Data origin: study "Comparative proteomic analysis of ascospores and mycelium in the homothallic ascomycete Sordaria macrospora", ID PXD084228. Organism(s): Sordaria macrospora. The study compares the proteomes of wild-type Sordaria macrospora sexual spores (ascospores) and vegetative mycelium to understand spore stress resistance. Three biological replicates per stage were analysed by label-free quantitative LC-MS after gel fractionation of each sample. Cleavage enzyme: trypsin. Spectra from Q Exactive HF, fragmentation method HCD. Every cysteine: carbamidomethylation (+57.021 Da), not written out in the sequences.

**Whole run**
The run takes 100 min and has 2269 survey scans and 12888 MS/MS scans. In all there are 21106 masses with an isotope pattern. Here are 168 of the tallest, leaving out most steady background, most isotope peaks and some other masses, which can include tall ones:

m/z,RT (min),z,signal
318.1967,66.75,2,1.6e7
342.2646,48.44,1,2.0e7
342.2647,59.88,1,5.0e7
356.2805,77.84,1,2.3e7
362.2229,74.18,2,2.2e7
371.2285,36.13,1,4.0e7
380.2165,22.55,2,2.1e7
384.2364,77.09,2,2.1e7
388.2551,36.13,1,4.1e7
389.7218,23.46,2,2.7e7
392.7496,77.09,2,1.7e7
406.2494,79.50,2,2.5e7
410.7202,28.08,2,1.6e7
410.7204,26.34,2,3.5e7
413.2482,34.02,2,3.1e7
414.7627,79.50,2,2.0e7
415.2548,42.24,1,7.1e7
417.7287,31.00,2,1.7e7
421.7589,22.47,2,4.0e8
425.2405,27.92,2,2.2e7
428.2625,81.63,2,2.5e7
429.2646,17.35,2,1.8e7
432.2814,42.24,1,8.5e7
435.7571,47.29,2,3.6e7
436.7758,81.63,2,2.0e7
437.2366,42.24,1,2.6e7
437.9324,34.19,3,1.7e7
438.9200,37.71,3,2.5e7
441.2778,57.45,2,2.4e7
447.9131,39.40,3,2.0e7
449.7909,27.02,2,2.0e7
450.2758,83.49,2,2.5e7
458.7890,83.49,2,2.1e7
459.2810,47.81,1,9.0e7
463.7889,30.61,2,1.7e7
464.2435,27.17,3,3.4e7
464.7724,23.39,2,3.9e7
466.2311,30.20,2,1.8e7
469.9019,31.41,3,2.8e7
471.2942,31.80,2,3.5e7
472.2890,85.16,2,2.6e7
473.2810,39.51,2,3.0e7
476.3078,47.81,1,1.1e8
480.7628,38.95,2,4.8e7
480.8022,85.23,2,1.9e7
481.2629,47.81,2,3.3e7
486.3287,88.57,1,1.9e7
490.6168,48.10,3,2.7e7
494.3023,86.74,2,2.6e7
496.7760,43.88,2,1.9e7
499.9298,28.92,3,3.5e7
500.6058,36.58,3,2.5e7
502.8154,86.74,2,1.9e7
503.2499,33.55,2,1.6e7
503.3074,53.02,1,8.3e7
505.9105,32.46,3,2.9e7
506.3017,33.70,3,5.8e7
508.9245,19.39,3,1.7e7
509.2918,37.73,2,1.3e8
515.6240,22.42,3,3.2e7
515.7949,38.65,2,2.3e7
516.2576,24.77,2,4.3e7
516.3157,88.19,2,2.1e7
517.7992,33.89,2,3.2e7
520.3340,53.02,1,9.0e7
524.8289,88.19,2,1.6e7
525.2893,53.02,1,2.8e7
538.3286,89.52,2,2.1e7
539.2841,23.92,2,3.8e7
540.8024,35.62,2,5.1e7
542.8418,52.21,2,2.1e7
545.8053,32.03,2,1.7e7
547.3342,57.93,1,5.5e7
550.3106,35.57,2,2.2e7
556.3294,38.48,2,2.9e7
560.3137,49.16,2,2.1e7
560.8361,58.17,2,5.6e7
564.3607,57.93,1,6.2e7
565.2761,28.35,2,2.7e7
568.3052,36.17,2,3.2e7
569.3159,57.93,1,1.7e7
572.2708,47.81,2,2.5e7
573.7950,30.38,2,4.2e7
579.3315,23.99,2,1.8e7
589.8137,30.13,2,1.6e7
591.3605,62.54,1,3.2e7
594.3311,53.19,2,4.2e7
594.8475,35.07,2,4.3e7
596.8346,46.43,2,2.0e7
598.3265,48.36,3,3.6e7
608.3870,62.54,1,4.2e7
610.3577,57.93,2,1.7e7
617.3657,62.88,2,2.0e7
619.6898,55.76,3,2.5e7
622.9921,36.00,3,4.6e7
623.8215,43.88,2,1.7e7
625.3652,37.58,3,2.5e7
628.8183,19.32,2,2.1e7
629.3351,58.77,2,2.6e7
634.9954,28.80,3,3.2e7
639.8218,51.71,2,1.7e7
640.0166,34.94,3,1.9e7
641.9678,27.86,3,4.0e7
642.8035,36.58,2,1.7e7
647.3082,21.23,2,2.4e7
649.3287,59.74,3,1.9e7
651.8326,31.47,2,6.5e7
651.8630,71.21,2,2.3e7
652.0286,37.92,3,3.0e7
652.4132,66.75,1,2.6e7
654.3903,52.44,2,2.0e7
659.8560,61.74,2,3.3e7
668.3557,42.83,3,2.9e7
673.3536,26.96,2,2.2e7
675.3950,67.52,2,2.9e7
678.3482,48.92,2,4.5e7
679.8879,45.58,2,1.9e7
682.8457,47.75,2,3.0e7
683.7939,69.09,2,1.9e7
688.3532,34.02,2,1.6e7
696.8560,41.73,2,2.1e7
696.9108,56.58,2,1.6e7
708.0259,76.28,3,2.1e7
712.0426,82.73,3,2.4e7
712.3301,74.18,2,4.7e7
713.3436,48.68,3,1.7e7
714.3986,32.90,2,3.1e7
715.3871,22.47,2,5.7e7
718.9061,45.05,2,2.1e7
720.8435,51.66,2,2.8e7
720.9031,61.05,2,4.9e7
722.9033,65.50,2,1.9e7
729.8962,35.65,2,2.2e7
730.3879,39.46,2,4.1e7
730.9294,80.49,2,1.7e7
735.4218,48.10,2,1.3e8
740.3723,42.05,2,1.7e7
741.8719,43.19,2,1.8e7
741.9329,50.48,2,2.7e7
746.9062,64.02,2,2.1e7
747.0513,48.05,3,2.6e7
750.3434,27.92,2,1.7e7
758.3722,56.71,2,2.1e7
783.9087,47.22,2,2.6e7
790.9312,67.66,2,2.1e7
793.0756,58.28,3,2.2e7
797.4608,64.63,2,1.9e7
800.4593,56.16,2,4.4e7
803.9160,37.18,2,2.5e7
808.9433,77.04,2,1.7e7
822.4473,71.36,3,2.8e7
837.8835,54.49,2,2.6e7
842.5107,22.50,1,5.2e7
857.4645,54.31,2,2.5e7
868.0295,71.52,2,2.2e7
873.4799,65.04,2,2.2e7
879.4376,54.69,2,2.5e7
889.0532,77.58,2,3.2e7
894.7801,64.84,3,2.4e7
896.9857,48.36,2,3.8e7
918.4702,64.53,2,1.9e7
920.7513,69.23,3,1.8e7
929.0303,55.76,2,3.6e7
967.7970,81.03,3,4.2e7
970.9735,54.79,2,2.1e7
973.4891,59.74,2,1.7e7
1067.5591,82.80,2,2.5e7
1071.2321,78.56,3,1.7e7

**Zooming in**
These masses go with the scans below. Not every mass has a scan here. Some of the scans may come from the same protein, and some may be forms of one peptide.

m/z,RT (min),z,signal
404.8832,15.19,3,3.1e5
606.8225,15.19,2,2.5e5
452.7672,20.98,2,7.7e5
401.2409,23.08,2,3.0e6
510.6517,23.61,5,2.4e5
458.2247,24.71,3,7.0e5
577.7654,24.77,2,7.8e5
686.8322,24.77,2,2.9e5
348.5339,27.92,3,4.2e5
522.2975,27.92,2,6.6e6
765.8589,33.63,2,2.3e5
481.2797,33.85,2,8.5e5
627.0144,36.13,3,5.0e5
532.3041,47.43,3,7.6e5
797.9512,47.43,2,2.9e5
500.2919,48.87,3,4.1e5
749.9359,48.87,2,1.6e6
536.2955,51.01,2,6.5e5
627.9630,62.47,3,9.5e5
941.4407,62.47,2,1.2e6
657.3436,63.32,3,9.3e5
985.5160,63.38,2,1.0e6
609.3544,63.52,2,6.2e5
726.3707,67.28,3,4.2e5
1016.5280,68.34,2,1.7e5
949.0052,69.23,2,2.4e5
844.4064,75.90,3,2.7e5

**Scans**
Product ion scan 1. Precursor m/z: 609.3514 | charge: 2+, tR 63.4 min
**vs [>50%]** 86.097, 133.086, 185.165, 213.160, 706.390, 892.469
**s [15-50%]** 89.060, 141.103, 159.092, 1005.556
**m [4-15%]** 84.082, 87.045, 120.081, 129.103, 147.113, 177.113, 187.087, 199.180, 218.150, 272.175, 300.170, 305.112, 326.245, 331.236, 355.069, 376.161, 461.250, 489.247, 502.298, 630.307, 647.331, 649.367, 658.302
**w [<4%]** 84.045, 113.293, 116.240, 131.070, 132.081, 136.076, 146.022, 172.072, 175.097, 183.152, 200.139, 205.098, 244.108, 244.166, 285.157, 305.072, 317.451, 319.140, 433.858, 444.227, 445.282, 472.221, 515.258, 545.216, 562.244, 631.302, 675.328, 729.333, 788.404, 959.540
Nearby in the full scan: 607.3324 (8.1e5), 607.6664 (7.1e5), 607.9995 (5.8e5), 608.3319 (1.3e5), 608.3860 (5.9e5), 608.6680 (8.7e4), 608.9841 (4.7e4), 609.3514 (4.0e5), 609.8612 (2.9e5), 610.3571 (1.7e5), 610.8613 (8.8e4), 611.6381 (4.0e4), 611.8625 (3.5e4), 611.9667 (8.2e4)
Candidate sequences:
#1 VLIWGFGNIAK 0.90
Protein: D-isomer specific 2-hydroxyacid dehydrogenase NAD-binding domain-containing protein (SMACR_09303, A0A8S8ZUD4)
Identified fragments:
| m/z | ion |
|---|---|
| 213.160 | b2+ |
| 185.165 | a2+ |
| 86.097 | immonium L/I |
| 706.390 | y7+ |
| 892.469 | y8+ |
| 159.092 | immonium W |
| 1005.556 | y9+ |
| 502.298 | y5+ |
| 120.081 | immonium F |
| 649.367 | y6+ |
| 300.170 | IW internal |
| 218.150 | y2+ |
| 272.175 | IW-CO internal |
| 376.161 | GFGN internal |
| 147.113 | y1+ |
| 326.245 | b3+ |
| 84.082 | immonium K-NH3 |
| 129.103 | y1-H2O+ |
| 331.236 | y3+ |
| 172.072 | GN internal |
| 319.140 | FGN internal |
| 244.108 | WG internal |
| 285.157 | GNI internal |
| 445.282 | y4+ |
| 200.139 | y2-H2O+ |
| 205.098 | GF internal |

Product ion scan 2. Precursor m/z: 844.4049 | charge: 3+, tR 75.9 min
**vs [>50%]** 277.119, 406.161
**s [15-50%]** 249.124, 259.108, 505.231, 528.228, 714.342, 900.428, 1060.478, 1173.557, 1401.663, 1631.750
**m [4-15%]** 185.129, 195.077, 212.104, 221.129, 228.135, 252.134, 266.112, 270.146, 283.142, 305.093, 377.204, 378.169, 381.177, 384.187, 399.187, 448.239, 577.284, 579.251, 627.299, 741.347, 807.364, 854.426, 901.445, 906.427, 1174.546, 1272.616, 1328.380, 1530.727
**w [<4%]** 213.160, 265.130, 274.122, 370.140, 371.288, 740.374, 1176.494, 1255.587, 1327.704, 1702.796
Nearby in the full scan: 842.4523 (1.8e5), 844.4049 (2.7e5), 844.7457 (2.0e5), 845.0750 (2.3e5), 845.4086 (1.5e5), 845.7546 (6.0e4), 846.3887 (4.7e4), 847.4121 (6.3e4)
Candidate sequences:
#1 [Formyl]-TFEVINPATEEVICSVHEATEK 0.90
Protein: Aldehyde dehydrogenase (SMACR_08869, A0A8S8ZEQ2)
Identified fragments:
| m/z | ion |
|---|---|
| 406.161 | b3+ |
| 277.119 | b2+ |
| 249.124 | a2+ |
| 505.231 | b4+ |
| 1173.557 | y10+ |
| 1060.478 | y9+ |
| 259.108 | b2-H2O+ |
| 714.342 | y6+ |
| 1401.663 | y12+ |
| 1631.750 | b14+ |
| 528.228 | PATEE internal |
| 1272.616 | y11+ |
| 228.135 | IN internal |
| 212.104 | NP internal |
| 627.299 | PATEEV internal |
| 1530.727 | y13+ |
| 378.169 | a3+ |
| 377.204 | y3+ |
| 252.134 | PAT-H2O internal |
| 270.146 | PAT internal |
| 577.284 | y5+ |
| 448.239 | y4+ |
| 399.187 | PATE internal |
| 384.187 | NPAT internal |
| 283.142 | NPA internal |
| 1255.587 | y11-NH3+ |
| 213.160 | VI internal |
| 1702.796 | y15+ |
| 274.122 | IC internal |

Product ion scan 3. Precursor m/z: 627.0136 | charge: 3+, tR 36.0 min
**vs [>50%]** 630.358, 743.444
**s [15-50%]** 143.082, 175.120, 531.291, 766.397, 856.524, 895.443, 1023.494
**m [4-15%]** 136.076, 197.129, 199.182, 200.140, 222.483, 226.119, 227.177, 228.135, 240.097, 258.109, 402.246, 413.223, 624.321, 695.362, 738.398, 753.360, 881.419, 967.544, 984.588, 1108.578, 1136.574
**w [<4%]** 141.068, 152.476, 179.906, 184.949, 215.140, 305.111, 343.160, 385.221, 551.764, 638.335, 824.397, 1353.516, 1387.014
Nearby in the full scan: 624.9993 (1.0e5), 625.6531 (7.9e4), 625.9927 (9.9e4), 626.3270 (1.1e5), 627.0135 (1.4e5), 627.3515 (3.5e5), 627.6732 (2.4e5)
Candidate sequences:
#1 AAGGRPQGAEQLIVENLR 0.99
Protein: D-isomer specific 2-hydroxyacid dehydrogenase NAD-binding domain-containing protein (SMACR_09303, A0A8S8ZUD4)
Identified fragments:
| m/z | ion |
|---|---|
| 630.358 | y5+ |
| 743.444 | y6+ |
| 895.443 | b10+ |
| 531.291 | y4+ |
| 1023.494 | b11+ |
| 856.524 | y7+ |
| 175.120 | y1+ |
| 766.397 | b9+ |
| 143.082 | b2+ |
| 402.246 | y3+ |
| 258.109 | EQ internal |
| 1136.574 | b12+ |
| 413.223 | b5+ |
| 695.362 | b8+ |
| 199.182 | LI-CO internal |
| 967.544 | y8-NH3+ |
| 738.398 | a9+ |
| 200.140 | NL-CO internal |
| 227.177 | LI internal |
| 240.097 | EQ-H2O internal |
| 984.588 | y8+ |
| 228.135 | NL internal |
| 226.119 | PQ internal |
| 343.160 | VEN internal |
| 638.335 | b7+ |
| 385.221 | y3-NH3+ |

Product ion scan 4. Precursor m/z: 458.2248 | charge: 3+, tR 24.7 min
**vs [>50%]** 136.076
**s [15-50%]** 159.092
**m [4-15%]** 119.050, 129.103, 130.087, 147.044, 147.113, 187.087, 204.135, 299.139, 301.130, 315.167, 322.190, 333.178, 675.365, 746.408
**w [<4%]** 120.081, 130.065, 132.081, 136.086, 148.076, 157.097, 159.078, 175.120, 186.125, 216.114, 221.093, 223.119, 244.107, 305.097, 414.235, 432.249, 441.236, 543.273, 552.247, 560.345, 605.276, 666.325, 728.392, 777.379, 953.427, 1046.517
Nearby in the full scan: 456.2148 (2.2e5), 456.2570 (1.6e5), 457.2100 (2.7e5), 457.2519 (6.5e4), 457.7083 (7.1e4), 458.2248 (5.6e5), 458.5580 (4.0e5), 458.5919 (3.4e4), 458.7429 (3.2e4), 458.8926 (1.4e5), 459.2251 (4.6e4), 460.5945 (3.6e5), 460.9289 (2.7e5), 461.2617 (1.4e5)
Candidate sequences:
#1 YYGGWADKVEGK 0.99
Protein: Aldehyde dehydrogenase (SMACR_08869, A0A8S8ZEQ2)
Identified fragments:
| m/z | ion |
|---|---|
| 136.076 | immonium Y |
| 159.092 | immonium W |
| 299.139 | a2+ |
| 129.103 | y1-H2O+ |
| 204.135 | y2+ |
| 746.408 | y7+ |
| 147.113 | y1+ |
| 315.167 | y3-H2O+ |
| 333.178 | y3+ |
| 130.087 | y1-NH3+ |
| 675.365 | y6+ |
| 301.130 | GGW internal |
| 560.345 | y5+ |
| 244.107 | GW internal |
| 221.093 | YG internal |
| 414.235 | y4-H2O+ |
| 216.114 | GW-CO internal |
| 432.249 | y4+ |
| 1046.517 | y10+ |
| 186.125 | y2-H2O+ |
| 728.392 | y7-H2O+ |

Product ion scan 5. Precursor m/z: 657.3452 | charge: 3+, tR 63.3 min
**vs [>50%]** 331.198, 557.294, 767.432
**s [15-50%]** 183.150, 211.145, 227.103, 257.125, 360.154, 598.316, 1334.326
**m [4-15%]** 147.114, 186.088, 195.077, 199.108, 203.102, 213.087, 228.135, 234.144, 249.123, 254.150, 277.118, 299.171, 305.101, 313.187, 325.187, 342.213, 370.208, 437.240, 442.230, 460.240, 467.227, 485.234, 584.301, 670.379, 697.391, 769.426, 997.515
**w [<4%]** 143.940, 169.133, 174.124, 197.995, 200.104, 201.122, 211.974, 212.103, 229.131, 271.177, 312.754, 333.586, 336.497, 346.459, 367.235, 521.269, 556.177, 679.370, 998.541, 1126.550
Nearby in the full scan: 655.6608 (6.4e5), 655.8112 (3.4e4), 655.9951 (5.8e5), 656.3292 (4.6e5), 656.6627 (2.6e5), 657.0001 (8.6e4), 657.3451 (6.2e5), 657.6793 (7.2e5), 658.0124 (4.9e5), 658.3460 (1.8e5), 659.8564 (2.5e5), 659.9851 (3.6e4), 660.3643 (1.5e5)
Candidate sequences:
#1 IGGAALDVFETEPLPEPSK 0.98
Protein: D-isomer specific 2-hydroxyacid dehydrogenase NAD-binding domain-containing protein (SMACR_09303, A0A8S8ZUD4)
Identified fragments:
| m/z | ion |
|---|---|
| 557.294 | y5+ |
| 331.198 | y3+ |
| 767.432 | y7+ |
| 183.150 | PL-CO internal |
| 227.103 | EP internal |
| 211.145 | PL internal |
| 257.125 | GGAA internal |
| 598.316 | b7+ |
| 437.240 | EPLP internal |
| 370.208 | b5+ |
| 697.391 | b8+ |
| 277.118 | FE internal |
| 147.114 | y1+ |
| 313.187 | y3-H2O+ |
| 199.108 | EP-CO internal |
| 342.213 | a5+ |
| 234.144 | y2+ |
| 228.135 | b3+ |
| 997.515 | y9+ |
| 299.171 | b4+ |
| 670.379 | y6+ |
| 186.088 | GGA internal |
| 460.240 | y4+ |
| 442.230 | y4-H2O+ |
| 249.123 | FE-CO internal |
| 271.177 | a4+ |
| 1126.550 | y10+ |
| 200.104 | GAA internal |
| 679.370 | b8-H2O+ |

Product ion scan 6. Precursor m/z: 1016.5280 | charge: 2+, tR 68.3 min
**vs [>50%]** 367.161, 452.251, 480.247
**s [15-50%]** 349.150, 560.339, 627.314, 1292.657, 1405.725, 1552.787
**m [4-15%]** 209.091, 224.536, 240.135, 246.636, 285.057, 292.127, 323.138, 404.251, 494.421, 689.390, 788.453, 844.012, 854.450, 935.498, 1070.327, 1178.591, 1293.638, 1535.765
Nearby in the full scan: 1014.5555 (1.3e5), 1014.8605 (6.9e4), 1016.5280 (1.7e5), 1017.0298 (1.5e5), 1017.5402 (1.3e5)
Candidate sequences:
#1 [Gln->pyro-Glu]-QPTGLFINNEFVEGVEKK 0.99
Protein: Aldehyde dehydrogenase (SMACR_08869, A0A8S8ZEQ2)
Identified fragments:
| m/z | ion |
|---|---|
| 367.161 | b4+ |
| 480.247 | b5+ |
| 452.251 | a5+ |
| 1292.657 | y11+ |
| 349.150 | b4-H2O+ |
| 1552.787 | y13+ |
| 560.339 | y5+ |
| 627.314 | b6+ |
| 1405.725 | y12+ |
| 689.390 | y6+ |
| 404.251 | y3+ |
| 1178.591 | y10+ |
| 292.127 | b3-H2O+ |
| 1535.765 | y13-NH3+ |
| 854.450 | b8+ |
| 788.453 | y7+ |
| 209.091 | b2+ |

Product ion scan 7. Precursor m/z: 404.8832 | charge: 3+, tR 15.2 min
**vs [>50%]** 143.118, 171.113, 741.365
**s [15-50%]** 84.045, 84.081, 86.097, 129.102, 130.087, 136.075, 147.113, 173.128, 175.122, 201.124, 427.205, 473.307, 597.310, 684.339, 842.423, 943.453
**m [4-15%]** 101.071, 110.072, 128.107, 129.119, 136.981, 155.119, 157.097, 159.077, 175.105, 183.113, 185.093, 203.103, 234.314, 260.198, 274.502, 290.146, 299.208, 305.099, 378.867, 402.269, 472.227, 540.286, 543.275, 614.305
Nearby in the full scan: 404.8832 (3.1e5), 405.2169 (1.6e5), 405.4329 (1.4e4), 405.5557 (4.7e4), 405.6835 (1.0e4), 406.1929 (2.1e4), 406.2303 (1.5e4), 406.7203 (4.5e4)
Candidate sequences:
#1 VAVTTGSGLHDR 0.99
Protein: D-isomer specific 2-hydroxyacid dehydrogenase NAD-binding domain-containing protein (SMACR_09303, A0A8S8ZUD4)
Identified fragments:
| m/z | ion |
|---|---|
| 143.118 | a2+ |
| 741.365 | y7+ |
| 171.113 | b2+ |
| 175.122 | y1+ |
| 842.423 | y8+ |
| 427.205 | y3+ |
| 173.128 | VT-CO internal |
| 684.339 | y6+ |
| 201.124 | VT internal |
| 943.453 | y9+ |
| 86.097 | immonium L/I |
| 597.310 | y5+ |
| 185.093 | TT-H2O internal |
| 290.146 | y2+ |
| 183.113 | VT-H2O internal |
| 540.286 | y4+ |
| 110.072 | immonium H |
| 203.103 | TT internal |
| 159.077 | TG internal |
| 472.227 | y9++ |
Another precursor seems to contribute: KAVEDAQAAALK, 3+, precursor 405.56. Ions: y1+ 147.113, y2+ 260.198, b3+ 299.208, y4+ 402.269, y5+ 473.307, b5+ 543.275

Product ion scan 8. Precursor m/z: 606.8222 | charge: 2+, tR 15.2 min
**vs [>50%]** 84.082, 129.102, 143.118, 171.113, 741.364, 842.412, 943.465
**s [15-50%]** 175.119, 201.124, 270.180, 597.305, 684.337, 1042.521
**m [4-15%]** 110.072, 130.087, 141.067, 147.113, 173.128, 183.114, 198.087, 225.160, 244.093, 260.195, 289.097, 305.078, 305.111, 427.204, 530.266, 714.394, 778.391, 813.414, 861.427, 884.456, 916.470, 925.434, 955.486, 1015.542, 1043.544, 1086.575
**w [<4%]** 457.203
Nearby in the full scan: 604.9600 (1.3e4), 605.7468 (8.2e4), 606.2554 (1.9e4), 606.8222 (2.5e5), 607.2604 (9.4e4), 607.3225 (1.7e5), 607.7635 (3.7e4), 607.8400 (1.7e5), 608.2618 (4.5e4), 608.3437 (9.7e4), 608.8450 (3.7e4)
The same neutral mass as scan 7, in a different charge state and at about the same time. Recurring here: scan 7's b2+, y1+, y3+, y5+, y6+, y7+, y8+ and y9+.
Candidate sequences:
#1 VAVTTGSGLHDR 0.99
Protein: D-isomer specific 2-hydroxyacid dehydrogenase NAD-binding domain-containing protein (SMACR_09303, A0A8S8ZUD4)
Identified fragments:
| m/z | ion |
|---|---|
| 171.113 | b2+ |
| 943.465 | y9+ |
| 842.412 | y8+ |
| 741.364 | y7+ |
| 143.118 | a2+ |
| 175.119 | y1+ |
| 1042.521 | y10+ |
| 201.124 | VT internal |
| 684.337 | y6+ |
| 597.305 | y5+ |
| 270.180 | b3+ |
| 173.128 | VT-CO internal |
| 110.072 | immonium H |
| 427.204 | y3+ |
| 925.434 | y9-H2O+ |
| 183.114 | VT-H2O internal |

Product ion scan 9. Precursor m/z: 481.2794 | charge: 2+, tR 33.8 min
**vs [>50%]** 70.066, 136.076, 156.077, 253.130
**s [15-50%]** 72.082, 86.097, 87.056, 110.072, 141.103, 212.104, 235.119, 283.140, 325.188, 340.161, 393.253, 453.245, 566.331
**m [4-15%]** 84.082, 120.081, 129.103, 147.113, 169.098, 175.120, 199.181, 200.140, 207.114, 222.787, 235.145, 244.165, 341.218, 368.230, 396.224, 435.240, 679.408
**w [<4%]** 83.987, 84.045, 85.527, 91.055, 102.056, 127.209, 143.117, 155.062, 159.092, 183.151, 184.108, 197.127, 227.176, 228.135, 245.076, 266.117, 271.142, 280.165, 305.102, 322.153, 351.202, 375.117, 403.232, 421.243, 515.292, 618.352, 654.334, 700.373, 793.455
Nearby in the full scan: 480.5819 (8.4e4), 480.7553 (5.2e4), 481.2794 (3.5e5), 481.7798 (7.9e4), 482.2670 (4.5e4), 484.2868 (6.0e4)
Candidate sequences:
#1 APNLILSPH 0.99
Protein: D-isomer specific 2-hydroxyacid dehydrogenase NAD-binding domain-containing protein (SMACR_09303, A0A8S8ZUD4)
Identified fragments:
| m/z | ion |
|---|---|
| 253.130 | y2+ |
| 70.066 | immonium P |
| 156.077 | y1+ |
| 212.104 | PN internal |
| 86.097 | immonium L/I |
| 235.119 | y2-H2O+ |
| 141.103 | a2+ |
| 87.056 | immonium N |
| 453.245 | y4+ |
| 340.161 | y3+ |
| 325.188 | PNL internal |
| 110.072 | immonium H |
| 566.331 | y5+ |
| 283.140 | b3+ |
| 368.230 | a4+ |
| 169.098 | b2+ |
| 200.140 | NL-CO internal |
| 396.224 | b4+ |
| 679.408 | y6+ |
| 199.181 | LI-CO internal |
| 341.218 | NLI internal |
| 435.240 | y4-H2O+ |
| 322.153 | y3-H2O+ |
| 228.135 | NL internal |
| 793.455 | y7+ |
| 184.108 | PN-CO internal |
| 266.117 | b3-NH3+ |
| 227.176 | LI internal |

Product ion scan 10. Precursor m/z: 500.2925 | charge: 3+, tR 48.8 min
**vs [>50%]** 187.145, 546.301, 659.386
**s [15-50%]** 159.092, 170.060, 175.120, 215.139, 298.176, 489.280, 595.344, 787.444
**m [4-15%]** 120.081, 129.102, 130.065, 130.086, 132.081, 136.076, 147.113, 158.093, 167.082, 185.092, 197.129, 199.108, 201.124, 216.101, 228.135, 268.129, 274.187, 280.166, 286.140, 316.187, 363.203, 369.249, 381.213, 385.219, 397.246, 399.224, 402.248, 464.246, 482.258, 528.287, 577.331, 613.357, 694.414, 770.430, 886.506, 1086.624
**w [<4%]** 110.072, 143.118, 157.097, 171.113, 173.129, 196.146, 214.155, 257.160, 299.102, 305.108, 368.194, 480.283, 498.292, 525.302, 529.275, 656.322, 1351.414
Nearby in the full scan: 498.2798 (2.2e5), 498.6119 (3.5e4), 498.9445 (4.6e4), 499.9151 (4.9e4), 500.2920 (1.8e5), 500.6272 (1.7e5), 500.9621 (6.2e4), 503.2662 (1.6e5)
Candidate sequences:
#1 TLTPSLVQLGSQVR 0.99
Protein: D-isomer specific 2-hydroxyacid dehydrogenase NAD-binding domain-containing protein (SMACR_09303, A0A8S8ZUD4)
Identified fragments:
| m/z | ion |
|---|---|
| 546.301 | y5+ |
| 187.145 | a2+ |
| 659.386 | y6+ |
| 787.444 | y7+ |
| 175.120 | y1+ |
| 215.139 | b2+ |
| 298.176 | b3-H2O+ |
| 489.280 | y4+ |
| 595.344 | b6-H2O+ |
| 185.092 | PS internal |
| 167.082 | PS-H2O internal |
| 197.129 | b2-H2O+ |
| 228.135 | VQ internal |
| 886.506 | y8+ |
| 268.129 | TPS-H2O internal |
| 199.108 | TP internal |
| 316.187 | b3+ |
| 274.187 | y2+ |
| 397.246 | PSLV internal |
| 158.093 | y1-NH3+ |
| 201.124 | SL internal |
| 385.219 | y3-NH3+ |
| 402.248 | y3+ |
| 399.224 | LTPS internal |
| 1086.624 | y10+ |
| 286.140 | TPS internal |
| 694.414 | b7-H2O+ |
| 528.287 | y5-H2O+ |
| 613.357 | b6+ |
| 482.258 | b5-H2O+ |
| 529.275 | y5-NH3+ |
| 257.160 | y2-NH3+ |
| 157.097 | PS-CO internal |
| 143.118 | LG-CO internal |
| 171.113 | LG internal |
| 525.302 | PSLVQ internal |
| 173.129 | SL-CO internal |

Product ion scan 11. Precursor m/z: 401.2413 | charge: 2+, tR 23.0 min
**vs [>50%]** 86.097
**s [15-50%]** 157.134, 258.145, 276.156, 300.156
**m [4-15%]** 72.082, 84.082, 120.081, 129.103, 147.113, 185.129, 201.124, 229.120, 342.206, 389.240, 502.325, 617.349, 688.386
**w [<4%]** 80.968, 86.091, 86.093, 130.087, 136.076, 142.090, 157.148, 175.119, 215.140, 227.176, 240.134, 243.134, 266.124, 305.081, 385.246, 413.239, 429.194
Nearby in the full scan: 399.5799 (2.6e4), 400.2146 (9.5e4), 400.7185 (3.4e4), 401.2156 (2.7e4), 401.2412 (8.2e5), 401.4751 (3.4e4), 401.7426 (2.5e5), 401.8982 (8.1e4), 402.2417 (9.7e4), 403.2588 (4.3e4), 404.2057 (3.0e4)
Candidate sequences:
#1 LADLIEK 0.99
Protein: Aldehyde dehydrogenase (SMACR_08869, A0A8S8ZEQ2)
Identified fragments:
| m/z | ion |
|---|---|
| 86.097 | immonium L/I |
| 157.134 | a2+ |
| 300.156 | b3+ |
| 258.145 | y2-H2O+ |
| 276.156 | y2+ |
| 185.129 | b2+ |
| 389.240 | y3+ |
| 129.103 | y1-H2O+ |
| 229.120 | DL internal |
| 147.113 | y1+ |
| 617.349 | y5+ |
| 201.124 | DL-CO internal |
| 84.082 | immonium K-NH3 |
| 688.386 | y6+ |
| 342.206 | DLI internal |
| 502.325 | y4+ |
| 130.087 | y1-NH3+ |
| 413.239 | b4+ |
| 243.134 | IE internal |
| 385.246 | a4+ |
| 227.176 | LI internal |
| 215.140 | IE-CO internal |

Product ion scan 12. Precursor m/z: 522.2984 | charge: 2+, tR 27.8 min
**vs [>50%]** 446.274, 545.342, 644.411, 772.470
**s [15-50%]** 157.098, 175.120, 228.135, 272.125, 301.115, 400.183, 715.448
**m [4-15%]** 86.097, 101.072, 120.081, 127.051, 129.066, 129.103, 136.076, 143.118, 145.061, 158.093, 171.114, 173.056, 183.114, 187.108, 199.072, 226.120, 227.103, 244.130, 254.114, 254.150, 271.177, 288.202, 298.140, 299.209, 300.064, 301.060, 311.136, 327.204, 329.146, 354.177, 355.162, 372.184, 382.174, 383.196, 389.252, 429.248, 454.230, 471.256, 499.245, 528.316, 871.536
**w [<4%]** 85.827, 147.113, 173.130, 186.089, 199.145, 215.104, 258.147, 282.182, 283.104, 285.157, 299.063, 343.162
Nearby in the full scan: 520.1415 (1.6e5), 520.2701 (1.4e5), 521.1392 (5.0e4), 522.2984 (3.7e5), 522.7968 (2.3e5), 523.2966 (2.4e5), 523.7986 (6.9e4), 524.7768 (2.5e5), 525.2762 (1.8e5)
Candidate sequences:
#1 GDVGAVVGTIR 0.99
Protein: Aldehyde dehydrogenase (SMACR_08869, A0A8S8ZEQ2)
Identified fragments:
| m/z | ion |
|---|---|
| 772.470 | y8+ |
| 545.342 | y5+ |
| 644.411 | y6+ |
| 446.274 | y4+ |
| 228.135 | VGA internal |
| 715.448 | y7+ |
| 175.120 | y1+ |
| 400.183 | b5+ |
| 157.098 | VG internal |
| 272.125 | b3+ |
| 86.097 | immonium L/I |
| 173.056 | b2+ |
| 329.146 | b4+ |
| 327.204 | VGAV internal |
| 382.174 | b5-H2O+ |
| 311.136 | b4-H2O+ |
| 271.177 | y2-NH3+ |
| 429.248 | y4-NH3+ |
| 129.066 | GA internal |
| 187.108 | DV-CO internal |
| 288.202 | y2+ |
| 389.252 | y3+ |
| 528.316 | y5-NH3+ |
| 244.130 | a3+ |
| 101.072 | GA-CO internal |
| 143.118 | AV-CO internal |
| 129.103 | VG-CO internal |
| 254.114 | b3-H2O+ |
| 158.093 | y1-NH3+ |
| 871.536 | y9+ |
| 171.114 | AV internal |
| 145.061 | a2+ |
| 215.104 | DV internal |
| 343.162 | DVGA internal |
| 199.145 | VV internal |
| 258.147 | VGT internal |

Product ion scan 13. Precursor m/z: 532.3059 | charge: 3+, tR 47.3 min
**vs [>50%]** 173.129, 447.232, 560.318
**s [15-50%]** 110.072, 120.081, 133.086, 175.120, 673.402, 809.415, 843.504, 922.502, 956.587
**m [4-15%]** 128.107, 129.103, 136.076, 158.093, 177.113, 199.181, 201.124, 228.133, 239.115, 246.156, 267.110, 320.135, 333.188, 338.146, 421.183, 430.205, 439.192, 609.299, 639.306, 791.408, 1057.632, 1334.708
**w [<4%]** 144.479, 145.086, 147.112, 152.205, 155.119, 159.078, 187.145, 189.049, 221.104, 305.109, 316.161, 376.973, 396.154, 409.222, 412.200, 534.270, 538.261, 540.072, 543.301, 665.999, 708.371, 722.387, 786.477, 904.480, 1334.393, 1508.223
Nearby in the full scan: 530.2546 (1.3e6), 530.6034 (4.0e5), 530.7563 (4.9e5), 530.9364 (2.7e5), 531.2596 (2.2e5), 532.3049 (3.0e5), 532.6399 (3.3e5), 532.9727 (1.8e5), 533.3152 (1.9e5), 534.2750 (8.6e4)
Candidate sequences:
#1 TVAEHTLGLLLNSAR 0.99
Protein: D-isomer specific 2-hydroxyacid dehydrogenase NAD-binding domain-containing protein (SMACR_09303, A0A8S8ZUD4)
Identified fragments:
| m/z | ion |
|---|---|
| 173.129 | a2+ |
| 447.232 | y4+ |
| 560.318 | y5+ |
| 110.072 | immonium H |
| 673.402 | y6+ |
| 843.504 | y8+ |
| 809.415 | b8+ |
| 175.120 | y1+ |
| 922.502 | b9+ |
| 956.587 | y9+ |
| 1057.632 | y10+ |
| 333.188 | y3+ |
| 201.124 | b2+ |
| 338.146 | AEH internal |
| 430.205 | y4-NH3+ |
| 239.115 | HT internal |
| 439.192 | AEHT internal |
| 639.306 | b6+ |
| 791.408 | b8-H2O+ |
| 158.093 | y1-NH3+ |
| 267.110 | EH internal |
| 320.135 | AEH-H2O internal |
| 246.156 | y2+ |
| 228.133 | LN internal |
| 221.104 | HT-H2O internal |
| 409.222 | HTLG internal |
| 316.161 | y3-NH3+ |
| 904.480 | b9-H2O+ |
| 538.261 | b5+ |
| 786.477 | y7+ |

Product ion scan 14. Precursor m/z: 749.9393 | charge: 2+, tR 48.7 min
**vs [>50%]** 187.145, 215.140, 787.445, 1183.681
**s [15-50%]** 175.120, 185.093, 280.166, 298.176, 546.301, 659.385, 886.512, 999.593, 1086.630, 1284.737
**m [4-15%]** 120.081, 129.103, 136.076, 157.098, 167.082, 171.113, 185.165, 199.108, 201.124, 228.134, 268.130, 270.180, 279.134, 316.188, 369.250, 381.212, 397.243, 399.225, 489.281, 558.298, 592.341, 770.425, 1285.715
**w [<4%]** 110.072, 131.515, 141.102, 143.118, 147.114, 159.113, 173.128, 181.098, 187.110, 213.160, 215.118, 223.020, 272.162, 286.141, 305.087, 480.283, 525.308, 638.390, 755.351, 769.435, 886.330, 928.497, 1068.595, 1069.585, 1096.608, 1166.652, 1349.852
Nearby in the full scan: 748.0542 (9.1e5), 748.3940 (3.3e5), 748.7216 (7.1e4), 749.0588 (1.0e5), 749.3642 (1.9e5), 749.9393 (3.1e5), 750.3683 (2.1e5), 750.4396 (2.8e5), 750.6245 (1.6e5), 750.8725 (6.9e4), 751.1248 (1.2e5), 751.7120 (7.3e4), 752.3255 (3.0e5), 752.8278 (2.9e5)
Same neutral mass as scan 10, at another charge and at about the same time. Shared peaks include scan 10's b3+, y1+, y4+, y5+, y6+, y7+, y8+ and y10+.
Candidate sequences:
#1 TLTPSLVQLGSQVR 0.99
Protein: D-isomer specific 2-hydroxyacid dehydrogenase NAD-binding domain-containing protein (SMACR_09303, A0A8S8ZUD4)
Identified fragments:
| m/z | ion |
|---|---|
| 1183.681 | y11+ |
| 187.145 | a2+ |
| 787.445 | y7+ |
| 215.140 | b2+ |
| 886.512 | y8+ |
| 546.301 | y5+ |
| 659.385 | y6+ |
| 298.176 | b3-H2O+ |
| 1086.630 | y10+ |
| 999.593 | y9+ |
| 175.120 | y1+ |
| 1284.737 | y12+ |
| 185.093 | PS internal |
| 167.082 | PS-H2O internal |
| 397.243 | PSLV internal |
| 316.188 | b3+ |
| 489.281 | y4+ |
| 171.113 | LG internal |
| 201.124 | SL internal |
| 268.130 | TPS-H2O internal |
| 199.108 | TP internal |
| 157.098 | PS-CO internal |
| 592.341 | y11++ |
| 770.425 | y7-NH3+ |
| 228.134 | VQ internal |
| 185.165 | LV-CO internal |
| 399.225 | LTPS internal |
| 143.118 | LG-CO internal |
| 1166.652 | y11-NH3+ |
| 181.098 | TP-H2O internal |
| 286.141 | TPS internal |
| 173.128 | SL-CO internal |
| 213.160 | LV internal |
| 638.390 | PSLVQL internal |
| 769.435 | y7-H2O+ |
| 525.308 | PSLVQ internal |

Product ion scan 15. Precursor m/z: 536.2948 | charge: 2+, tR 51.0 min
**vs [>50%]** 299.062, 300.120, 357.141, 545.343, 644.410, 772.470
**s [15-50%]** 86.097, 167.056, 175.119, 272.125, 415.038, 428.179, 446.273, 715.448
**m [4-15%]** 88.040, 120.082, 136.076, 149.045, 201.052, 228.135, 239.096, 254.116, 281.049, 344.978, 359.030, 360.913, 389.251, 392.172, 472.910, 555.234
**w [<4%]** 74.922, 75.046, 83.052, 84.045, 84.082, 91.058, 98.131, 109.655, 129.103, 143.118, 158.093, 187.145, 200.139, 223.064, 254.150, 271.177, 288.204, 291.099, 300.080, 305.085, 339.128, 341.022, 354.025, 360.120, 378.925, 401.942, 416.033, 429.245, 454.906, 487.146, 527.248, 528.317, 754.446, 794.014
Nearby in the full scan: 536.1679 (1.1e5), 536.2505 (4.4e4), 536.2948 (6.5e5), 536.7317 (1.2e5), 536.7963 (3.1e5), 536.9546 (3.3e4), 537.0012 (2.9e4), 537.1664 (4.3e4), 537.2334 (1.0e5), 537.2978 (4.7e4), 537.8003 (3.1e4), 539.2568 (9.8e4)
Against scan 12, the neutral mass is about 27.99 Da heavier. Recurring here: that scan's y1+, y2+, y3+, y4+, y5+, y6+, y7+ and y8+. Moved by the same mass: scan 12's b2+ to 201.052, b3+ to 300.120, b4+ to 357.141, b5+ to 428.179.
Candidate sequences:
#1 [Formyl]-GDVGAVVGTIR 0.90
Protein: Aldehyde dehydrogenase (SMACR_08869, A0A8S8ZEQ2)
Identified fragments:
| m/z | ion |
|---|---|
| 357.141 | b4+ |
| 772.470 | y8+ |
| 545.343 | y5+ |
| 644.410 | y6+ |
| 300.120 | b3+ |
| 446.273 | y4+ |
| 428.179 | b5+ |
| 272.125 | a3+ |
| 175.119 | y1+ |
| 86.097 | immonium L/I |
| 715.448 | y7+ |
| 88.040 | immonium D |
| 228.135 | VGA internal |
| 201.052 | b2+ |
| 389.251 | y3+ |
| 528.317 | y5-NH3+ |
| 527.248 | b6+ |
| 288.204 | y2+ |
| 271.177 | y2-NH3+ |
| 158.093 | y1-NH3+ |
| 429.245 | y4-NH3+ |
| 339.128 | b4-H2O+ |

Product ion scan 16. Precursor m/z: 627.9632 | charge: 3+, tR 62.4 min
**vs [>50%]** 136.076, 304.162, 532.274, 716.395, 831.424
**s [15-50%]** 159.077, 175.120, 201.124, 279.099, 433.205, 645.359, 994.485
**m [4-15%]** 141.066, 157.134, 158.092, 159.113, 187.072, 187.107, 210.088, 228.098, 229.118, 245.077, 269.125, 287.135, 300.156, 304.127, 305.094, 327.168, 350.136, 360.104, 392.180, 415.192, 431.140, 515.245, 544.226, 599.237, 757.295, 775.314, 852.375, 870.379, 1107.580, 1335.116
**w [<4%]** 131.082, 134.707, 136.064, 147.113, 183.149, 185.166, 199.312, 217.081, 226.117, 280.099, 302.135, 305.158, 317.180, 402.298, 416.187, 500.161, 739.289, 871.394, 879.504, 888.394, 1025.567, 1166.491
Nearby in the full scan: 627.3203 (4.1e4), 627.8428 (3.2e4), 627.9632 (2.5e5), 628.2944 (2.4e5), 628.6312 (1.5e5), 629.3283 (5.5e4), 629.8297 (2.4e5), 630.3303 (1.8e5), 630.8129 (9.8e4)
Candidate sequences:
#1 GTSVDEDALYDALVEER 0.99
Protein: D-isomer specific 2-hydroxyacid dehydrogenase NAD-binding domain-containing protein (SMACR_09303, A0A8S8ZUD4)
Identified fragments:
| m/z | ion |
|---|---|
| 136.076 | immonium Y |
| 532.274 | y4+ |
| 831.424 | y7+ |
| 716.395 | y6+ |
| 304.162 | y2+ |
| 645.359 | y5+ |
| 994.485 | y8+ |
| 433.205 | y3+ |
| 175.120 | y1+ |
| 201.124 | VE-CO internal |
| 279.099 | YD internal |
| 159.077 | b2+ |
| 245.077 | DE internal |
| 228.098 | b3-H2O+ |
| 159.113 | SV-CO internal |
| 300.156 | DAL internal |
| 757.295 | b8-H2O+ |
| 360.104 | DED internal |
| 229.118 | VE internal |
| 431.140 | DEDA internal |
| 350.136 | YDA internal |
| 287.135 | y2-NH3+ |
| 158.092 | y1-NH3+ |
| 141.066 | b2-H2O+ |
| 870.379 | b9-H2O+ |
| 187.107 | SV internal |
| 187.072 | DA internal |
| 327.168 | b4-H2O+ |
| 1107.580 | y9+ |
| 392.180 | LYD internal |
| 775.314 | b8+ |
| 515.245 | y4-NH3+ |
| 415.192 | y3-H2O+ |
| 131.082 | a2+ |
| 217.081 | DE-CO internal |
| 1166.491 | b11+ |
| 302.135 | SVD internal |
| 888.394 | b9+ |

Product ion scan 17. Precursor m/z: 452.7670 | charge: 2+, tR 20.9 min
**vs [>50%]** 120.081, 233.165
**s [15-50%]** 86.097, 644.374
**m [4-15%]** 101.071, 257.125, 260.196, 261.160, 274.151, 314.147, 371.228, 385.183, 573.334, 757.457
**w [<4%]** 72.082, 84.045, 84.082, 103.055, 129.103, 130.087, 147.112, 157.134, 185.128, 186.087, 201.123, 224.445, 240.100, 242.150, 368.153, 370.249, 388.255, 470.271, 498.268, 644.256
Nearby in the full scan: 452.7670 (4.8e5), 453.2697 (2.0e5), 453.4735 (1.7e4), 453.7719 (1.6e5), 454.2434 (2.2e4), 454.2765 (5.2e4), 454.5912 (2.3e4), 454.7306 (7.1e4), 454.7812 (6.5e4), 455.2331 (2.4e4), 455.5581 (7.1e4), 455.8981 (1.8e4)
Candidate sequences:
#1 FLAGQQLK 0.99
Protein: D-isomer specific 2-hydroxyacid dehydrogenase NAD-binding domain-containing protein (SMACR_09303, A0A8S8ZUD4)
Identified fragments:
| m/z | ion |
|---|---|
| 120.081 | immonium F |
| 233.165 | a2+ |
| 86.097 | immonium L/I |
| 644.374 | y6+ |
| 261.160 | b2+ |
| 257.125 | QQ internal |
| 573.334 | y5+ |
| 385.183 | AGQQ internal |
| 101.071 | immonium Q |
| 371.228 | y3-NH3+ |
| 757.457 | y7+ |
| 314.147 | GQQ internal |
| 260.196 | y2+ |
| 388.255 | y3+ |
| 84.082 | immonium K-NH3 |
| 129.103 | y1-H2O+ |
| 147.112 | y1+ |
| 185.128 | LA internal |
| 157.134 | LA-CO internal |
| 242.150 | QL internal |
| 130.087 | y1-NH3+ |
| 186.087 | GQ internal |
| 84.045 | immonium Q-NH3 |

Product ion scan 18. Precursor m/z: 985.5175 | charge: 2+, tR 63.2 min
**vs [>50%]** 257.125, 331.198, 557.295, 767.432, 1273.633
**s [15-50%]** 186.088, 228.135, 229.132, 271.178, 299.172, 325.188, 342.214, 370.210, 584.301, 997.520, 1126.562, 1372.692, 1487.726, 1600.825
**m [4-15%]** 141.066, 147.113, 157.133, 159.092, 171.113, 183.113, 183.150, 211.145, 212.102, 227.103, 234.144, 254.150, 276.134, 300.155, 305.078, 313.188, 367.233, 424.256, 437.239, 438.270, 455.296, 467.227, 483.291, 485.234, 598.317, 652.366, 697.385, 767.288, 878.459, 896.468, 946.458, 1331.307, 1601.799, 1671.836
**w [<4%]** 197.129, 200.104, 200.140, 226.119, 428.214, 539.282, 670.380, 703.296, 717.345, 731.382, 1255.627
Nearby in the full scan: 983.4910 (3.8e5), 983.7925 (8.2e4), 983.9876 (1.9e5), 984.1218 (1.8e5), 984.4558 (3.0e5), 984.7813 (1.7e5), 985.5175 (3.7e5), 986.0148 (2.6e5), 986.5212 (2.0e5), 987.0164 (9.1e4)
Same neutral mass as scan 5, at another charge and at about the same time. Shared peaks include scan 5's y1+, y2+, y3+, y5+, y6+, y7+, y9+ and y10+.
Candidate sequences:
#1 IGGAALDVFETEPLPEPSK 0.99
Protein: D-isomer specific 2-hydroxyacid dehydrogenase NAD-binding domain-containing protein (SMACR_09303, A0A8S8ZUD4)
Identified fragments:
| m/z | ion |
|---|---|
| 557.295 | y5+ |
| 331.198 | y3+ |
| 1273.633 | y11+ |
| 257.125 | GGAA internal |
| 767.432 | y7+ |
| 1487.726 | y13+ |
| 370.210 | b5+ |
| 342.214 | a5+ |
| 228.135 | b3+ |
| 1372.692 | y12+ |
| 186.088 | GGA internal |
| 1600.825 | y14+ |
| 1126.562 | y10+ |
| 271.178 | a4+ |
| 997.520 | y9+ |
| 299.172 | b4+ |
| 437.239 | EPLP internal |
| 598.317 | b7+ |
| 227.103 | EP internal |
| 1671.836 | y15+ |
| 300.155 | ALD internal |
| 234.144 | y2+ |
| 896.468 | y8+ |
| 147.113 | y1+ |
| 171.113 | b2+ |
| 211.145 | PL internal |
| 313.188 | y3-H2O+ |
| 183.150 | PL-CO internal |
| 697.385 | b8+ |
| 455.296 | a6+ |
| 878.459 | y8-H2O+ |
| 483.291 | b6+ |
| 652.366 | y6-H2O+ |
| 200.104 | GAA internal |
| 539.282 | y5-H2O+ |
| 1255.627 | y11-H2O+ |
| 670.380 | y6+ |
| 200.140 | a3+ |

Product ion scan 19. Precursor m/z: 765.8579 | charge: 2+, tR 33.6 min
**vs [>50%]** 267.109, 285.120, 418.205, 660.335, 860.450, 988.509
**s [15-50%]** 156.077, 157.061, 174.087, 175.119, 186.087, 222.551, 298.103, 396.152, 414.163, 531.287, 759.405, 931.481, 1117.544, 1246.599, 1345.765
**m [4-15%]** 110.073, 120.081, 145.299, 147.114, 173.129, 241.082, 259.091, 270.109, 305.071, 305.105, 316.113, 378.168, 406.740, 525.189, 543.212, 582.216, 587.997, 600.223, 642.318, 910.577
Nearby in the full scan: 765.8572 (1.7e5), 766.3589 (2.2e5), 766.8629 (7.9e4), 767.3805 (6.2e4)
Candidate sequences:
#1 [Formyl]-AGQEEGATVEIGGER 0.75
Protein: Aldehyde dehydrogenase (SMACR_08869, A0A8S8ZEQ2), if the peptide is right
Identified fragments:
| m/z | ion |
|---|---|
| 988.509 | y10+ |
| 285.120 | b3+ |
| 860.450 | y8+ |
| 418.205 | y4+ |
| 267.109 | b3-H2O+ |
| 660.335 | y6+ |
| 1117.544 | y11+ |
| 414.163 | b4+ |
| 157.061 | b2+ |
| 759.405 | y7+ |
| 175.119 | y1+ |
| 186.087 | GQ internal |
| 531.287 | y5+ |
| 396.152 | b4-H2O+ |
| 298.103 | EEG-H2O internal |
| 1246.599 | y12+ |
| 931.481 | y9+ |
| 259.091 | EE internal |
| 241.082 | EE-H2O internal |
| 316.113 | EEG internal |
| 600.223 | b6+ |
| 582.216 | b6-H2O+ |
| 642.318 | y6-H2O+ |
| 525.189 | b5-H2O+ |
| 543.212 | b5+ |

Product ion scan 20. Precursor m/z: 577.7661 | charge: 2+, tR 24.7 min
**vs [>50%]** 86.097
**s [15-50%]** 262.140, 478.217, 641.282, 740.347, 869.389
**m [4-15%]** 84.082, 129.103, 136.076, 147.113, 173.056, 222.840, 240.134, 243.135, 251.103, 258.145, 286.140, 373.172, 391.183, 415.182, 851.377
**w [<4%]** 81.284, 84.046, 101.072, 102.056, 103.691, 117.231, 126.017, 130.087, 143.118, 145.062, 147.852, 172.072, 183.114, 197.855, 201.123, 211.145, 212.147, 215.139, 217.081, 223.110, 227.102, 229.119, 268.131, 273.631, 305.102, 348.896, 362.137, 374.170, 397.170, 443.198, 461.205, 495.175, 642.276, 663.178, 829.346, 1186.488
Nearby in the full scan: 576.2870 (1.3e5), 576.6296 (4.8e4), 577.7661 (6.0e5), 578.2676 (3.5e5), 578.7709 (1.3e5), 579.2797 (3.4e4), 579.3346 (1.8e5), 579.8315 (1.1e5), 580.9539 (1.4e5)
Candidate sequences:
#1 DGIEVYSEDK 0.99
Protein: D-isomer specific 2-hydroxyacid dehydrogenase NAD-binding domain-containing protein (SMACR_09303, A0A8S8ZUD4)
Identified fragments:
| m/z | ion |
|---|---|
| 86.097 | immonium L/I |
| 641.282 | y5+ |
| 869.389 | y7+ |
| 478.217 | y4+ |
| 740.347 | y6+ |
| 262.140 | y2+ |
| 286.140 | b3+ |
| 136.076 | immonium Y |
| 129.103 | y1-H2O+ |
| 147.113 | y1+ |
| 373.172 | y3-H2O+ |
| 258.145 | a3+ |
| 251.103 | YS internal |
| 851.377 | y7-H2O+ |
| 391.183 | y3+ |
| 173.056 | b2+ |
| 84.082 | immonium K-NH3 |
| 415.182 | b4+ |
| 243.135 | IE internal |
| 84.046 | immonium E-H2O |
| 229.119 | EV internal |
| 215.139 | IE-CO internal |
| 495.175 | YSED internal |
| 201.123 | EV-CO internal |
| 268.131 | b3-H2O+ |
| 217.081 | SE internal |
| 130.087 | y1-NH3+ |
| 102.056 | immonium E |
| 145.062 | a2+ |
| 397.170 | b4-H2O+ |
| 223.110 | YS-CO internal |

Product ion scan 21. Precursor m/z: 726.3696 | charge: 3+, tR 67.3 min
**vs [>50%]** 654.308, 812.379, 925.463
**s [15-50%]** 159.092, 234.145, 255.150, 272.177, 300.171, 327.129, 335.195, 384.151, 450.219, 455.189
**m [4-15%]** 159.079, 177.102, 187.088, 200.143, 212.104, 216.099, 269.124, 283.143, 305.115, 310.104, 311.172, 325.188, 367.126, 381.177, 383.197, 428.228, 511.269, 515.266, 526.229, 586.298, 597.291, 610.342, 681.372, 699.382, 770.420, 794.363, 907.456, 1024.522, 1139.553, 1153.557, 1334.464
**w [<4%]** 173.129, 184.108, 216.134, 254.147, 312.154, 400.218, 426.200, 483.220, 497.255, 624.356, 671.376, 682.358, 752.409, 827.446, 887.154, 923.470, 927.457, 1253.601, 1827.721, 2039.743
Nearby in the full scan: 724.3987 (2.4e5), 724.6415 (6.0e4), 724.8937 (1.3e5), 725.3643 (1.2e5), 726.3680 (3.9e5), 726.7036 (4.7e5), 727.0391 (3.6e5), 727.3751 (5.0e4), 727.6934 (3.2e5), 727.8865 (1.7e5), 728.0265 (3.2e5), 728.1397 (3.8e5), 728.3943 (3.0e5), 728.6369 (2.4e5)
Candidate sequences:
#1 WIQSLAAGPNDVLSAGFDTSK 0.99
Protein: D-isomer specific 2-hydroxyacid dehydrogenase NAD-binding domain-containing protein (SMACR_09303, A0A8S8ZUD4)
Identified fragments:
| m/z | ion |
|---|---|
| 812.379 | y8+ |
| 925.463 | y9+ |
| 654.308 | y6+ |
| 272.177 | a2+ |
| 327.129 | PND internal |
| 384.151 | GPND internal |
| 159.092 | immonium W |
| 335.195 | y3+ |
| 300.171 | b2+ |
| 450.219 | y4+ |
| 234.145 | y2+ |
| 770.420 | b7+ |
| 597.291 | y5+ |
| 699.382 | b6+ |
| 428.228 | b3+ |
| 1153.557 | b11+ |
| 269.124 | GPN internal |
| 216.099 | QS internal |
| 212.104 | PN internal |
| 794.363 | y8-H2O+ |
| 907.456 | b9-NH3+ |
| 1139.553 | y11+ |
| 681.372 | b6-H2O+ |
| 610.342 | b5-H2O+ |
| 1024.522 | y10+ |
| 515.266 | b4+ |
| 682.358 | b6-NH3+ |
| 1253.601 | y12+ |
| 497.255 | b4-H2O+ |
| 752.409 | b7-H2O+ |
| 184.108 | PN-CO internal |
| 216.134 | y2-H2O+ |
| 827.446 | b8+ |
| 426.200 | PNDV internal |
| 400.218 | QSLA internal |

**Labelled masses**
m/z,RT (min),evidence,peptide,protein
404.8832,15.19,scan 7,VAVTTGSGLHDR,D-isomer specific 2-hydroxyacid dehydrogenase NAD-binding domain-containing protein (A0A8S8ZUD4)
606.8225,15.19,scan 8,VAVTTGSGLHDR,D-isomer specific 2-hydroxyacid dehydrogenase NAD-binding domain-containing protein (A0A8S8ZUD4)
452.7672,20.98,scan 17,FLAGQQLK,D-isomer specific 2-hydroxyacid dehydrogenase NAD-binding domain-containing protein (A0A8S8ZUD4)
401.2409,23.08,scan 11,LADLIEK,Aldehyde dehydrogenase (A0A8S8ZEQ2)
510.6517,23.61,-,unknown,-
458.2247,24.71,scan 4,YYGGWADKVEGK,Aldehyde dehydrogenase (A0A8S8ZEQ2)
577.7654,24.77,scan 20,DGIEVYSEDK,D-isomer specific 2-hydroxyacid dehydrogenase NAD-binding domain-containing protein (A0A8S8ZUD4)
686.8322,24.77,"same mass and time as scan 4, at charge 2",YYGGWADKVEGK,Aldehyde dehydrogenase (A0A8S8ZEQ2)
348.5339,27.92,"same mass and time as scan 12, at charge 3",GDVGAVVGTIR,Aldehyde dehydrogenase (A0A8S8ZEQ2)
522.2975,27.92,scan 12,GDVGAVVGTIR,Aldehyde dehydrogenase (A0A8S8ZEQ2)
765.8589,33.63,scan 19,[Formyl]-AGQEEGATVEIGGER (uncertain),"Aldehyde dehydrogenase (A0A8S8ZEQ2), if the peptide is right"
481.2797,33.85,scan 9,APNLILSPH,D-isomer specific 2-hydroxyacid dehydrogenase NAD-binding domain-containing protein (A0A8S8ZUD4)
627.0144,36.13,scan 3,AAGGRPQGAEQLIVENLR,D-isomer specific 2-hydroxyacid dehydrogenase NAD-binding domain-containing protein (A0A8S8ZUD4)
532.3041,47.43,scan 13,TVAEHTLGLLLNSAR,D-isomer specific 2-hydroxyacid dehydrogenase NAD-binding domain-containing protein (A0A8S8ZUD4)
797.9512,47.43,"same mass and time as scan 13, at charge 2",TVAEHTLGLLLNSAR,D-isomer specific 2-hydroxyacid dehydrogenase NAD-binding domain-containing protein (A0A8S8ZUD4)
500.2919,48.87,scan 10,TLTPSLVQLGSQVR,D-isomer specific 2-hydroxyacid dehydrogenase NAD-binding domain-containing protein (A0A8S8ZUD4)
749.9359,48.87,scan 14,TLTPSLVQLGSQVR,D-isomer specific 2-hydroxyacid dehydrogenase NAD-binding domain-containing protein (A0A8S8ZUD4)
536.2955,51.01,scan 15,[Formyl]-GDVGAVVGTIR,Aldehyde dehydrogenase (A0A8S8ZEQ2)
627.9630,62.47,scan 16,GTSVDEDALYDALVEER,D-isomer specific 2-hydroxyacid dehydrogenase NAD-binding domain-containing protein (A0A8S8ZUD4)
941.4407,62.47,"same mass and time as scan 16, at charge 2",GTSVDEDALYDALVEER,D-isomer specific 2-hydroxyacid dehydrogenase NAD-binding domain-containing protein (A0A8S8ZUD4)
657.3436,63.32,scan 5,IGGAALDVFETEPLPEPSK,D-isomer specific 2-hydroxyacid dehydrogenase NAD-binding domain-containing protein (A0A8S8ZUD4)
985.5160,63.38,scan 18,IGGAALDVFETEPLPEPSK,D-isomer specific 2-hydroxyacid dehydrogenase NAD-binding domain-containing protein (A0A8S8ZUD4)
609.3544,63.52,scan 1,VLIWGFGNIAK,D-isomer specific 2-hydroxyacid dehydrogenase NAD-binding domain-containing protein (A0A8S8ZUD4)
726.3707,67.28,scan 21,WIQSLAAGPNDVLSAGFDTSK,D-isomer specific 2-hydroxyacid dehydrogenase NAD-binding domain-containing protein (A0A8S8ZUD4)
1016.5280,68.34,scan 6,[Gln->pyro-Glu]-QPTGLFINNEFVEGVEKK,Aldehyde dehydrogenase (A0A8S8ZEQ2)
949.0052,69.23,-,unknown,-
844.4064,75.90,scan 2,[Formyl]-TFEVINPATEEVICSVHEATEK,Aldehyde dehydrogenase (A0A8S8ZEQ2)

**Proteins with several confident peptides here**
- Scans 1, 3, 5, 7, 8, 9, 10, 13, 14, 16, 17, 18, 20 and 21: 11 peptides of D-isomer specific 2-hydroxyacid dehydrogenase NAD-binding domain-containing protein (SMACR_09303, A0A8S8ZUD4). These scans cover residues 92-139, 177-201, 211-220, 265-300, 304-330 and 332-339 of its 342 residues.
- Scans 2, 4, 6, 11, 12 and 15: 5 peptides of Aldehyde dehydrogenase (SMACR_08869, A0A8S8ZEQ2). These scans cover residues 19-58, 90-96 and 118-140 of its 494 residues. Scan 19 may belong here too.